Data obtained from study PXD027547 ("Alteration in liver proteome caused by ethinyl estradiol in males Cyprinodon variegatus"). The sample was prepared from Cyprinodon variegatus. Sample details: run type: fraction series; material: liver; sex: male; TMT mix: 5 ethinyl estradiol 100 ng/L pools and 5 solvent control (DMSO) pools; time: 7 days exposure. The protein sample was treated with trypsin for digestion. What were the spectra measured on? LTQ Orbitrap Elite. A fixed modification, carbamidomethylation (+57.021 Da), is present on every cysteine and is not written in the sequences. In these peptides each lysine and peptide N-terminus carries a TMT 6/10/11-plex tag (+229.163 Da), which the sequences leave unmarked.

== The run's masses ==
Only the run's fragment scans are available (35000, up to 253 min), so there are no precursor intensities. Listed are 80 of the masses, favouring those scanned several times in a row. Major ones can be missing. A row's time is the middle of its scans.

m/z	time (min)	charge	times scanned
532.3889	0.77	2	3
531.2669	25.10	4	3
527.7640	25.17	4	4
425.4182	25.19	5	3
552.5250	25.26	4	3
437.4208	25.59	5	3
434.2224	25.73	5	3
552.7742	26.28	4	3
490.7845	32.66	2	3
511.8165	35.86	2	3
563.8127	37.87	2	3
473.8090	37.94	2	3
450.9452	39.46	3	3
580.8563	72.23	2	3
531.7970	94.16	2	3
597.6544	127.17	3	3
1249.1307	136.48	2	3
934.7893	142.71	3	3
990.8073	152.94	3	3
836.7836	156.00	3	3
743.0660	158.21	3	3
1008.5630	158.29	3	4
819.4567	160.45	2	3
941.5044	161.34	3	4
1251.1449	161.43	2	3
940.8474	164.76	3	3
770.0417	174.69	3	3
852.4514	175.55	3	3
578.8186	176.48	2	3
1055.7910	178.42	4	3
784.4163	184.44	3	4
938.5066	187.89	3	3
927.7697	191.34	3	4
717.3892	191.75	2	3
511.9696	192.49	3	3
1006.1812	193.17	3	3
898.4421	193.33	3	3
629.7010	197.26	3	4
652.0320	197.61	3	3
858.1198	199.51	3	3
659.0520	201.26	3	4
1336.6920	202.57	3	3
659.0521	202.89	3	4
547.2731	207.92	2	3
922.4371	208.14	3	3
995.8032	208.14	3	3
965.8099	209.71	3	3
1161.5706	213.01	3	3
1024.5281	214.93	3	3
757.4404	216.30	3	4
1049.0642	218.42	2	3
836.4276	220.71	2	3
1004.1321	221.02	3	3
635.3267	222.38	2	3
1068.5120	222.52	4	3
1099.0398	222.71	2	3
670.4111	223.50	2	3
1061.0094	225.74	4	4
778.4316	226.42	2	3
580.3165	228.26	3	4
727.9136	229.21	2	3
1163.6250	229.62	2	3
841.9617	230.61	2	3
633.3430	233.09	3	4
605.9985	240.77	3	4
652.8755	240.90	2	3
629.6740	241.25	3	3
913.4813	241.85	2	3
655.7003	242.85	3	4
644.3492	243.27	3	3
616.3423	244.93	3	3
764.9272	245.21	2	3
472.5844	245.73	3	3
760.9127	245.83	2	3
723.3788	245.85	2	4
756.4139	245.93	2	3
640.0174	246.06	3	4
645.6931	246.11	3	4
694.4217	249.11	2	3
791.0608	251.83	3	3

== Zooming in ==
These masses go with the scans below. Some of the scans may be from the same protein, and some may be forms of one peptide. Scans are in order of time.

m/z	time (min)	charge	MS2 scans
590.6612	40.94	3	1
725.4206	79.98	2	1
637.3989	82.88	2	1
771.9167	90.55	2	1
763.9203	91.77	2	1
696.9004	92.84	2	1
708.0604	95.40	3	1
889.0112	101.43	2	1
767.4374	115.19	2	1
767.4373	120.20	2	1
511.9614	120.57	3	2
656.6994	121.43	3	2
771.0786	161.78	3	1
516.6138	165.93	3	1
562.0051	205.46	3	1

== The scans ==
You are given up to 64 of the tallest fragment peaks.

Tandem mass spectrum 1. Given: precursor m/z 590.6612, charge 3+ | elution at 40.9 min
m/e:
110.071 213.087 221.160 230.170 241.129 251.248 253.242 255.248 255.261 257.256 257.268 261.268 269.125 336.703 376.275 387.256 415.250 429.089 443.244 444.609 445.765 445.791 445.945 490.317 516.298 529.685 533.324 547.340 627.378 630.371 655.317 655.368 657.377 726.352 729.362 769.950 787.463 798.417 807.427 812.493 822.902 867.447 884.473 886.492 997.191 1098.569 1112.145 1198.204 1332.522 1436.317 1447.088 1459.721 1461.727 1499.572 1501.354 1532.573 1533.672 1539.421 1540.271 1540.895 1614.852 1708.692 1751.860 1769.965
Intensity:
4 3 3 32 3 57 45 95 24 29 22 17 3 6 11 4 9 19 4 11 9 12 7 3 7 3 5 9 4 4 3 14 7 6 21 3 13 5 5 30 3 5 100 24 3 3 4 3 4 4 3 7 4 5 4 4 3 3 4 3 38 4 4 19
Assignments:
376.275	y1
490.317	y2
547.340	y3
886.492	y7
1098.569	y9
415.250	b3
516.298	b4
336.703	b5^2
884.473	b7
655.368	b5-NH3
867.447	b7-NH3
387.256	a3
1769.965	prec
269.125	internal GPN
230.170	tag ion
Sequence: GGATRPN[Deamidated]GPNAGNK
Chance of being right: 0.98
Protein: small monomeric GTPase (A0A3Q2DC15)

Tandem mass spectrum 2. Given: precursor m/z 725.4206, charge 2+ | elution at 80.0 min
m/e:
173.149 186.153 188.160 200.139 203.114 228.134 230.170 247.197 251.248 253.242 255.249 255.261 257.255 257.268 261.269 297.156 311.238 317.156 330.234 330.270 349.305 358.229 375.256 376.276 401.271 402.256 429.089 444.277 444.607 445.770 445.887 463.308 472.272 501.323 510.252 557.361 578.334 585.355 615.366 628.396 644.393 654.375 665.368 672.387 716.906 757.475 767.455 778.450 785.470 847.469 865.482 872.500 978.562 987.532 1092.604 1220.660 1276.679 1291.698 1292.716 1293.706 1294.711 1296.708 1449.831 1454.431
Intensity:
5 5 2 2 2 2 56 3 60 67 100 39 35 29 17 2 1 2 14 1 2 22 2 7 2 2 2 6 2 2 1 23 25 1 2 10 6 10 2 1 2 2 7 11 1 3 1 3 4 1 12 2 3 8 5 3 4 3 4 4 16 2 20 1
Assignments:
376.276	y1
463.308	y2
578.334	y3
665.368	y4
778.450	y5
865.482	y6
978.562	y7
1092.604	y8
358.229	b1
472.272	b2
585.355	b3
672.387	b4
785.470	b5
872.500	b6
987.532	b7
847.469	y6-H2O
654.375	b4-H2O
767.455	b5-H2O
330.234	a1
444.277	a2
557.361	a3
644.393	a4
757.475	a5
716.906	prec-NH3^2
1449.831	prec
230.170	tag ion
Sequence: QNISLSDSK
Chance of being right: 0.99
Protein: Aldehyde dehydrogenase 16 family, member A1 (A0A3Q2FW60)

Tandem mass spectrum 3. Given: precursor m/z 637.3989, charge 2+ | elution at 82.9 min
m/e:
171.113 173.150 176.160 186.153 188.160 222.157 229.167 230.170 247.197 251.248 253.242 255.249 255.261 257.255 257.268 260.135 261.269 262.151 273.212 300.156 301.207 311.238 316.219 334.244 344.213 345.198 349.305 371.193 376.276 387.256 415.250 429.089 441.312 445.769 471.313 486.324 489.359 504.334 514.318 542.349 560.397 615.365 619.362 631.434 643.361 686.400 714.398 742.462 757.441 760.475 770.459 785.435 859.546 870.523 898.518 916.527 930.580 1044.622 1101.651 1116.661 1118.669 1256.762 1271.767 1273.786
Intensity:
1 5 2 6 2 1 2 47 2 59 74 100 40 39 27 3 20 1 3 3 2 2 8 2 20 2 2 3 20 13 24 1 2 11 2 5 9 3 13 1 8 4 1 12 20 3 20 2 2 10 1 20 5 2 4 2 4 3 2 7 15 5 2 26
Assignments:
376.276	y1
489.359	y2
560.397	y3
631.434	y4
316.219	y4^2
760.475	y5
859.546	y6
930.580	y7
344.213	b1
415.250	b2
514.318	b3
643.361	b4
714.398	b5
785.435	b6
898.518	b7
742.462	y5-H2O
387.256	a2
486.324	a3
615.365	a4
686.400	a5
757.441	a6
870.523	a7
1273.786	prec
300.156	internal AVE
371.193	internal AVEA
230.170	tag ion
Sequence: NAVEAAIK
Chance of being right: 0.99
Protein: Aldehyde dehydrogenase 16 family, member A1 (A0A3Q2FW60)

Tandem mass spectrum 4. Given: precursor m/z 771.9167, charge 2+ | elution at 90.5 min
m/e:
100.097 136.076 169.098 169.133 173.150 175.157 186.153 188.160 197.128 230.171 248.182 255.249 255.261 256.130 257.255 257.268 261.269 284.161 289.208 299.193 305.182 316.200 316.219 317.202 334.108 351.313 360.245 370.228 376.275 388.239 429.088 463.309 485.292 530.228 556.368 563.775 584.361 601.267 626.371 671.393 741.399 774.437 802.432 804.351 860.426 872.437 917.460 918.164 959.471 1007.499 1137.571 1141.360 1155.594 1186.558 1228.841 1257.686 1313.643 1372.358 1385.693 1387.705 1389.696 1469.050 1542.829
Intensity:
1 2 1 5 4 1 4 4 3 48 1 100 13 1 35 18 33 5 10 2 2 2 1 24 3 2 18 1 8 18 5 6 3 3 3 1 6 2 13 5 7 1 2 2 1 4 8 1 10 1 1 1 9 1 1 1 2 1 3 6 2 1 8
Assignments:
376.275	y1
463.309	y2
626.371	y3
741.399	y4
959.471	y6
1155.594	y8
317.202	b1
388.239	b2
485.292	b3
584.361	b4
802.432	b6
917.460	b7
370.228	b2-H2O
289.208	a1
360.245	a2
556.368	a4
774.437	a6
1542.829	prec
334.108	internal AM[Oxidation]D
530.228	internal PVAM[Oxidation]D
136.076	immonium Y
230.171	tag ion
Sequence: SAPVAM[Oxidation]DYSK
Chance of being right: 0.99
Protein: Aldehyde dehydrogenase 16 family, member A1 (A0A3Q2FW60)

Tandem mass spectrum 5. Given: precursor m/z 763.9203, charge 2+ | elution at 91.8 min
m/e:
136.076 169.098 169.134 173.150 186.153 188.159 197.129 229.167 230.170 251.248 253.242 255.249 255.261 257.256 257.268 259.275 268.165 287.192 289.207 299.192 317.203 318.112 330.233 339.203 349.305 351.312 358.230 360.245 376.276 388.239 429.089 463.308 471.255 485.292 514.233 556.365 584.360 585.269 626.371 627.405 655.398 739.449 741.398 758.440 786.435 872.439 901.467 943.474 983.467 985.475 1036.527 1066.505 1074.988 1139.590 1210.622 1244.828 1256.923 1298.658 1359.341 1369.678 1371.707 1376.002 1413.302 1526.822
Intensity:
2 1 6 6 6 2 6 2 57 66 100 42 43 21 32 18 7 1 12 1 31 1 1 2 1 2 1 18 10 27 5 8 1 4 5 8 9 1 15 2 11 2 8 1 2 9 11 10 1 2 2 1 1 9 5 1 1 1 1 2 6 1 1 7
Relative to scan 4, the neutral mass is about 15.99 Da lighter. The peaks in common include scan 4's b1, b2, b3, b4, y1, y2, y3 and y4. Shifted by that mass: scan 4's b6 to 786.435, b7 to 901.467, y6 to 943.474, y8 to 1139.590.
Assignments:
376.276	y1
463.308	y2
626.371	y3
741.398	y4
872.439	y5
943.474	y6
1139.590	y8
317.203	b1
388.239	b2
485.292	b3
584.360	b4
655.398	b5
786.435	b6
901.467	b7
289.207	a1
360.245	a2
556.365	a4
627.405	a5
758.440	a6
1526.822	prec
268.165	internal APV
318.112	internal AMD
339.203	internal APVA
514.233	internal PVAMD
136.076	immonium Y
230.170	tag ion
Sequence: SAPVAMDYSK
Chance of being right: 0.99
Protein: Aldehyde dehydrogenase 16 family, member A1 (A0A3Q2FW60)

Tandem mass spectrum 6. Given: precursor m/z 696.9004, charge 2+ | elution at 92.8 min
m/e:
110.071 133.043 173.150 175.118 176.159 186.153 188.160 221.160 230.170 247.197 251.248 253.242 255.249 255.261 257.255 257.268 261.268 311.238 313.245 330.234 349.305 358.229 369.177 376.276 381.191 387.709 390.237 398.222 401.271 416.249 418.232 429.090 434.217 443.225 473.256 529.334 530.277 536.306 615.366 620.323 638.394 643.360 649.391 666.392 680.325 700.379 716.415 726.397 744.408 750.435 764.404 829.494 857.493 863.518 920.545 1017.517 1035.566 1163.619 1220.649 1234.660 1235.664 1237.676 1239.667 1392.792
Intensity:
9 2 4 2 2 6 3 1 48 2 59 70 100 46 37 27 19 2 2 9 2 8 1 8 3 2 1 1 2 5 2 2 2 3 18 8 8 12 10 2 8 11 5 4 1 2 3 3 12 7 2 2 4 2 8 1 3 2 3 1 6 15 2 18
Assignments:
376.276	y1
536.306	y2
649.391	y3
750.435	y4
863.518	y5
920.545	y6
1035.566	y7
358.229	b1
473.256	b2
530.277	b3
643.360	b4
744.408	b5
857.493	b6
1017.517	b7
726.397	b5-H2O
330.234	a1
615.366	a4
716.415	a5
829.494	a6
1392.792	prec
133.043	immonium C(cam)
230.170	tag ion
Sequence: QDGLTLCK
Chance of being right: 0.99
Protein: Aldehyde dehydrogenase 16 family, member A1 (A0A3Q2FW60)

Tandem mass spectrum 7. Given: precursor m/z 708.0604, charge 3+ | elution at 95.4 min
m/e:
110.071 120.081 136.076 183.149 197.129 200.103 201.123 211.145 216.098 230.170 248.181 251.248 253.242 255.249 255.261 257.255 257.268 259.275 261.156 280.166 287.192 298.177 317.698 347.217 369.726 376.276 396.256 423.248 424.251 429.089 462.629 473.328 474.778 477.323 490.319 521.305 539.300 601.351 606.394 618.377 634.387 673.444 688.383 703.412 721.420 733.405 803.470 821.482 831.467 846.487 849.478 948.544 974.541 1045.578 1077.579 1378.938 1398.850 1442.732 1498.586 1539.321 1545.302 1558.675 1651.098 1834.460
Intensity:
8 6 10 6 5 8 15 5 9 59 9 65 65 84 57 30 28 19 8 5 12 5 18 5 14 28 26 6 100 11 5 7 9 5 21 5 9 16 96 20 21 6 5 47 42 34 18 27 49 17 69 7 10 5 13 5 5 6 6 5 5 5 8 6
Assignments:
376.276	y1
490.319	y2
618.377	y3
733.405	y4
846.487	y5
974.541	y6
1045.578	y7
287.192	b1
424.251	b2
521.305	b3
261.156	b3^2
634.387	b4
317.698	b4^2
721.420	b5
849.478	b6
948.544	b7
474.778	b7^2
1077.579	b8
539.300	b8^2
601.351	y3-NH3
703.412	b5-H2O
831.467	b6-H2O
396.256	a2
606.394	a4
821.482	a6
183.149	internal PL-CO
200.103	internal AQ
201.123	internal LS
211.145	internal PL
216.098	internal SQ
280.166	internal PLS-H2O
298.177	internal PLS
110.071	immonium H
230.170	tag ion
Sequence: GHPLSQVEAQLDQNK
Chance of being right: 0.99
Protein: Antithrombin-III (A0A3Q2DH05)

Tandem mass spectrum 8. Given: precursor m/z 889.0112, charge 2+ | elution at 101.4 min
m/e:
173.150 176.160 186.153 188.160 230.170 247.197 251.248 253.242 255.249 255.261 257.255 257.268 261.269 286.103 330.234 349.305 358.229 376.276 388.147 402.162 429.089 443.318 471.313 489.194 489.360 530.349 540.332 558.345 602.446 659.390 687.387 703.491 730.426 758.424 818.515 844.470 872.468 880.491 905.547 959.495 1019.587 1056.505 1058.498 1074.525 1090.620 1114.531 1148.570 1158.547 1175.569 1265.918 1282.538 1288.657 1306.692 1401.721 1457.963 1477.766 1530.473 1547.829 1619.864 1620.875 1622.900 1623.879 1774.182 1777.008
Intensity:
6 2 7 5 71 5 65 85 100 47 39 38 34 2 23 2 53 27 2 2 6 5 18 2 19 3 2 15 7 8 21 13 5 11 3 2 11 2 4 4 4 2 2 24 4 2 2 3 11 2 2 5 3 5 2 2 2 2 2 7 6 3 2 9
Assignments:
376.276	y1
489.360	y2
602.446	y3
703.491	y4
818.515	y5
905.547	y6
1019.587	y7
1090.620	y8
1306.692	y10
358.229	b1
471.313	b2
558.345	b3
687.387	b4
758.424	b5
872.468	b6
959.495	b7
1074.525	b8
1175.569	b9
1288.657	b10
540.332	b3-H2O
1056.505	b8-H2O
1158.547	b9-NH3
330.234	a1
443.318	a2
530.349	a3
659.390	a4
730.426	a5
844.470	a6
880.491	prec-NH3^2
1777.008	prec
388.147	internal ANSD
402.162	internal SEAN
230.170	tag ion
Sequence: QLSEANSDTILK
Chance of being right: 0.99
Protein: ATP synthase F(0) complex subunit e, mitochondrial (A0A3Q2D0U3)

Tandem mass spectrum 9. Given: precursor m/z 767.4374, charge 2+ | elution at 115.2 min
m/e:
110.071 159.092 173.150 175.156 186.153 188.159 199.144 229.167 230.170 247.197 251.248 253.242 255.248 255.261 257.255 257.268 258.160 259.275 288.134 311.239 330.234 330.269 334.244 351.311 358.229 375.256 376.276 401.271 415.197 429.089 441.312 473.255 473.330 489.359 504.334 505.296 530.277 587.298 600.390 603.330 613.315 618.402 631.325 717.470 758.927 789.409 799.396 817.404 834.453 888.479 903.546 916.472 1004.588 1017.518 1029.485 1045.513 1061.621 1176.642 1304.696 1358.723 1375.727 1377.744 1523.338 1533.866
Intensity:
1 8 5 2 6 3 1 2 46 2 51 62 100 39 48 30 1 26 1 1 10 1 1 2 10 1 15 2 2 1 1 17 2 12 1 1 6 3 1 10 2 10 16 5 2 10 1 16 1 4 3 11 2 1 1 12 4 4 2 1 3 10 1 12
Assignments:
376.276	y1
489.359	y2
618.402	y3
717.470	y4
903.546	y5
1004.588	y6
1061.621	y7
1176.642	y8
358.229	b1
473.255	b2
530.277	b3
631.325	b4
817.404	b5
916.472	b6
1045.513	b7
600.390	y3-H2O
613.315	b4-H2O
799.396	b5-H2O
330.234	a1
603.330	a4
789.409	a5
888.479	a6
1017.518	a7
758.927	prec-NH3^2
1533.866	prec
415.197	internal WVE
159.092	immonium W
230.170	tag ion
Sequence: QN[Deamidated]GTWVELK
Chance of being right: 0.99
Protein: Large ribosomal subunit protein eL21 (A0A3Q2CLZ0)

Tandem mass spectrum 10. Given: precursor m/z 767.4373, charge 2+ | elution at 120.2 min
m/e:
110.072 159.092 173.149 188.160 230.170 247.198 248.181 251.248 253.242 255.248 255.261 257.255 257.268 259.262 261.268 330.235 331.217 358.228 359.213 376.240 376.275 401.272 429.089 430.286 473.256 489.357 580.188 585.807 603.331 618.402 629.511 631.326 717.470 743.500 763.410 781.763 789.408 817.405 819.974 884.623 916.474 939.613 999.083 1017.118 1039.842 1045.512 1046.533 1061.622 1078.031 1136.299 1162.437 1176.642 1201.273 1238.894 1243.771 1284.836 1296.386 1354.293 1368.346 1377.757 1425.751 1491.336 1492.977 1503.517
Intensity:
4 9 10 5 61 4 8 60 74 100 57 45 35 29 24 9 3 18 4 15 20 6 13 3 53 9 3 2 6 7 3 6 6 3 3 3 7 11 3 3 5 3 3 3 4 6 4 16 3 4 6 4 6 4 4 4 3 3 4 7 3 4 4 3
The same precursor as scan 9, but 5 min later. Recurring here: scan 9's b6, b7, y1, y2, y3, y4, y7 and y8.
Assignments:
376.275	y1
489.357	y2
618.402	y3
717.470	y4
1061.622	y7
1176.642	y8
358.228	b1
473.256	b2
631.326	b4
817.405	b5
916.474	b6
1045.512	b7
330.235	a1
603.331	a4
789.408	a5
159.092	immonium W
230.170	tag ion
Sequence: QN[Deamidated]GTWVELK
Chance of being right: 0.99
Protein: Large ribosomal subunit protein eL21 (A0A3Q2CLZ0)

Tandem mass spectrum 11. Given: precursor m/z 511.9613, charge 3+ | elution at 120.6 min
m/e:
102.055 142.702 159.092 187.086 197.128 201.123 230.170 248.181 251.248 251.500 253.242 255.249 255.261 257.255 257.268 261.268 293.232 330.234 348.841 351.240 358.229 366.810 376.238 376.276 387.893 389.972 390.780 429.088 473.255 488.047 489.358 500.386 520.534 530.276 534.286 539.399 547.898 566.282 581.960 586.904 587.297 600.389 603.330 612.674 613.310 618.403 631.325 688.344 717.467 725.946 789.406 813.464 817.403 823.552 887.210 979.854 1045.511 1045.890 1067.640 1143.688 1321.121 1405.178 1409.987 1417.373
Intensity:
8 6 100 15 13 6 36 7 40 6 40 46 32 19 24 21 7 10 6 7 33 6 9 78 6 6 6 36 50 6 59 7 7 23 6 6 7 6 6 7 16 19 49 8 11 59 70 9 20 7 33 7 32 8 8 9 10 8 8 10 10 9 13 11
The same neutral mass as scan 9, in a different charge state, but 5 min later. Shared peaks include scan 9's b3, b4, b5, b7, y1, y2, y3 and y4.
Assignments:
376.276	y1
489.358	y2
618.403	y3
717.467	y4
358.229	b1
473.255	b2
530.276	b3
631.325	b4
817.403	b5
1045.511	b7
600.389	y3-H2O
613.310	b4-H2O
330.234	a1
603.330	a4
789.406	a5
102.055	immonium E
159.092	immonium W
230.170	tag ion
Sequence: QN[Deamidated]GTWVELK
Chance of being right: 0.99
Protein: Large ribosomal subunit protein eL21 (A0A3Q2CLZ0)

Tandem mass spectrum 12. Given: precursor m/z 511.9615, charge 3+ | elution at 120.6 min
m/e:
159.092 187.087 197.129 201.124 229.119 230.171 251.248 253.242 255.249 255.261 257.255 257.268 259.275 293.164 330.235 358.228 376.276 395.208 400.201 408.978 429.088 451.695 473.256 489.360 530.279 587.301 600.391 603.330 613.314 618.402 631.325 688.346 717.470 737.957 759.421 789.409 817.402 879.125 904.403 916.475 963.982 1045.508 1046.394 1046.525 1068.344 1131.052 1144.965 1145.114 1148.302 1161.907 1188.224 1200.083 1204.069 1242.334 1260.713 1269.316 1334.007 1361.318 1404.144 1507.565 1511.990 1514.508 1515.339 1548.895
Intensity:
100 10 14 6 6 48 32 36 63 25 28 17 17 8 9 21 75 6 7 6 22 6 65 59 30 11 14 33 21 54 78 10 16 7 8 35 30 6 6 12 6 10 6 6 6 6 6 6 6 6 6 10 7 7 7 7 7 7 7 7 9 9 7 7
The same precursor as scan 11 and at about the same time. Recurring here: scan 11's b3, b4, b5, b7, y1, y2, y3 and y4.
Assignments:
376.276	y1
489.360	y2
618.402	y3
717.470	y4
358.228	b1
473.256	b2
530.279	b3
631.325	b4
817.402	b5
916.475	b6
1045.508	b7
600.391	y3-H2O
613.314	b4-H2O
330.235	a1
603.330	a4
789.409	a5
201.124	internal VE-CO
229.119	internal VE
159.092	immonium W
230.171	tag ion
Sequence: QN[Deamidated]GTWVELK
Chance of being right: 0.99
Protein: Large ribosomal subunit protein eL21 (A0A3Q2CLZ0)

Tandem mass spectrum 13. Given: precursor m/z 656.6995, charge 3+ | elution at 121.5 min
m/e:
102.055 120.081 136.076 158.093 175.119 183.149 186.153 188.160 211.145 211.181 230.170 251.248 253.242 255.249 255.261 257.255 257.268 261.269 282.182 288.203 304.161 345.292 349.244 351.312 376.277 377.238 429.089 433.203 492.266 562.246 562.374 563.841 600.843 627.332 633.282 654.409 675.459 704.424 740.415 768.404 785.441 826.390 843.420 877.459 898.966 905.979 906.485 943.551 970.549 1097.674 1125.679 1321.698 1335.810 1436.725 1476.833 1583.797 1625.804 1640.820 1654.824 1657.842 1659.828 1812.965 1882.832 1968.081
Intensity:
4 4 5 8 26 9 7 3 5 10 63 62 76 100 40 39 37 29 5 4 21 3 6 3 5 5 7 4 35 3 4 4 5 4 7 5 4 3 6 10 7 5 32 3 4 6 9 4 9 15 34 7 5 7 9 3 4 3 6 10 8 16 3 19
Assignments:
175.119	y1
304.161	y2
433.203	y3
562.246	y4
633.282	y5
843.420	y7
600.843	y8^2
1476.833	y10
377.238	b1
492.266	b2
1125.679	b5
1335.810	b7
158.093	y1-NH3
826.390	y7-NH3
349.244	a1
627.332	a3
1097.674	a5
1968.081	prec
282.182	internal PIA
102.055	immonium E
120.081	immonium F
136.076	immonium Y
230.170	tag ion
Sequence: FDYLKPIAEEER
Chance of being right: 0.99
Protein: ATP synthase F(0) complex subunit e, mitochondrial (A0A3Q2D0U3)

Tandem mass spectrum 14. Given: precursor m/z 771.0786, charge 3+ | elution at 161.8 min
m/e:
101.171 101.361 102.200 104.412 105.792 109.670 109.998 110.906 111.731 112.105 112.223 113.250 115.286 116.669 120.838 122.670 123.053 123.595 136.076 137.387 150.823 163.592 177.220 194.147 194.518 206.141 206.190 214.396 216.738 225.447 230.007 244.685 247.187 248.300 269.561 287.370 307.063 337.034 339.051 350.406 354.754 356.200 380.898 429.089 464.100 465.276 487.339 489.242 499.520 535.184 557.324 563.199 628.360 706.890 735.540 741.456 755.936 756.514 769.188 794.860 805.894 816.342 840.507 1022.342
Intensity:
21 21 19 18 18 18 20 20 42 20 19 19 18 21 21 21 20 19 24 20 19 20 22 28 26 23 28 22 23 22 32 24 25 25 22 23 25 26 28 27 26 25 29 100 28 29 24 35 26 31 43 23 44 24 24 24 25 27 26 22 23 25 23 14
Assignments:
557.324	b4
628.360	b5
741.456	b6
840.507	b7
136.076	immonium Y
Sequence: GAQAAIVVYDITNEESFVR
Chance of being right: 0.60
Protein: small monomeric GTPase (A0A3Q2DC15), if the peptide is right

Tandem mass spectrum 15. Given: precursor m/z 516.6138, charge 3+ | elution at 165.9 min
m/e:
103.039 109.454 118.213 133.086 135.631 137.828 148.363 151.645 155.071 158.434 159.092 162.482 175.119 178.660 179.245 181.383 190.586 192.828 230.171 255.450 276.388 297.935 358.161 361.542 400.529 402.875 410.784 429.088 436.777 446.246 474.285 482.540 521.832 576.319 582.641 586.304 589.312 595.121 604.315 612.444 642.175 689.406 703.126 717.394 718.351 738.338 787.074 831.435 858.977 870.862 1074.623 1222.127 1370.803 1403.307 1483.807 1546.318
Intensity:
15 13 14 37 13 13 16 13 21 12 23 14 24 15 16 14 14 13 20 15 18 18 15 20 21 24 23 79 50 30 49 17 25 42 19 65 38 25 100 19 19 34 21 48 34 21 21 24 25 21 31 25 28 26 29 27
Assignments:
175.119	y1
474.285	y3
589.312	y4
718.351	y5
831.435	y6
446.246	b2
604.315	b4
717.394	b5
586.304	b4-H2O
576.319	a4
689.406	a5
358.161	internal LED
159.092	immonium W
230.171	tag ion
Sequence: TDASLLEDLWR
Chance of being right: 0.99
Protein: Aldehyde dehydrogenase 16 family, member A1 (A0A3Q2FW60)

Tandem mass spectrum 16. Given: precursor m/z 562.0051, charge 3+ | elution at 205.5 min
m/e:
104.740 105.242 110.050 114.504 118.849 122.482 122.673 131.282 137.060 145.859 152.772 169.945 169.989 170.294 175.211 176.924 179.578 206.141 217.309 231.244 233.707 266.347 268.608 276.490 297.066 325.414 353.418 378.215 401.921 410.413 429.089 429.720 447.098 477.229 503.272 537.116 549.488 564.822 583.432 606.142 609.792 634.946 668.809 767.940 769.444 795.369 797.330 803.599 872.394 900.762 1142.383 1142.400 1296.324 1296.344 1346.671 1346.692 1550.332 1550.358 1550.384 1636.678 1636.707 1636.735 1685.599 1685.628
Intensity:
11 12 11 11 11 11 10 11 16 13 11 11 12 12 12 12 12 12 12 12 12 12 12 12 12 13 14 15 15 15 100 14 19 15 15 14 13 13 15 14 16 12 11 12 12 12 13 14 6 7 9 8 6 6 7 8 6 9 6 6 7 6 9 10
Assignments: nothing assigned
Sequence: no reliable match

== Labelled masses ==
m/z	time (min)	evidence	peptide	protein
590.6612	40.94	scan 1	GGATRPN[Deamidated]GPNAGNK	small monomeric GTPase (A0A3Q2DC15)
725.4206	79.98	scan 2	QNISLSDSK	Aldehyde dehydrogenase 16 family, member A1 (A0A3Q2FW60)
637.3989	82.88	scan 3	NAVEAAIK	Aldehyde dehydrogenase 16 family, member A1 (A0A3Q2FW60)
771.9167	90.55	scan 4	SAPVAM[Oxidation]DYSK	Aldehyde dehydrogenase 16 family, member A1 (A0A3Q2FW60)
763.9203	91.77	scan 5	SAPVAMDYSK	Aldehyde dehydrogenase 16 family, member A1 (A0A3Q2FW60)
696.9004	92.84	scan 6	QDGLTLCK	Aldehyde dehydrogenase 16 family, member A1 (A0A3Q2FW60)
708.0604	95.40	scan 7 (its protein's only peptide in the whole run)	GHPLSQVEAQLDQNK	Antithrombin-III (A0A3Q2DH05) (rests on one peptide)
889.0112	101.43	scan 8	QLSEANSDTILK	ATP synthase F(0) complex subunit e, mitochondrial (A0A3Q2D0U3)
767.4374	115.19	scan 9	QN[Deamidated]GTWVELK	Large ribosomal subunit protein eL21 (A0A3Q2CLZ0)
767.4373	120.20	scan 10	QN[Deamidated]GTWVELK	Large ribosomal subunit protein eL21 (A0A3Q2CLZ0)
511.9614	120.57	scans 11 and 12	QN[Deamidated]GTWVELK	Large ribosomal subunit protein eL21 (A0A3Q2CLZ0)
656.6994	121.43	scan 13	FDYLKPIAEEER	ATP synthase F(0) complex subunit e, mitochondrial (A0A3Q2D0U3)
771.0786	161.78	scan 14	GAQAAIVVYDITNEESFVR (uncertain)	small monomeric GTPase (A0A3Q2DC15), if the peptide is right
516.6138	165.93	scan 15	TDASLLEDLWR	Aldehyde dehydrogenase 16 family, member A1 (A0A3Q2FW60)
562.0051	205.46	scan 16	unlabelled	-

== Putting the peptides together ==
- Scans 2, 3, 4, 5, 6 and 15: 5 peptides of Aldehyde dehydrogenase 16 family, member A1 (A0A3Q2FW60). These scans cover residues 53-61, 245-252, 475-484, 546-553 and 765-775 of its 788 residues.
- Scans 8 and 13: 2 peptides of ATP synthase F(0) complex subunit e, mitochondrial (A0A3Q2D0U3). These scans cover residues 30-41 and 60-71 of its 71 residues.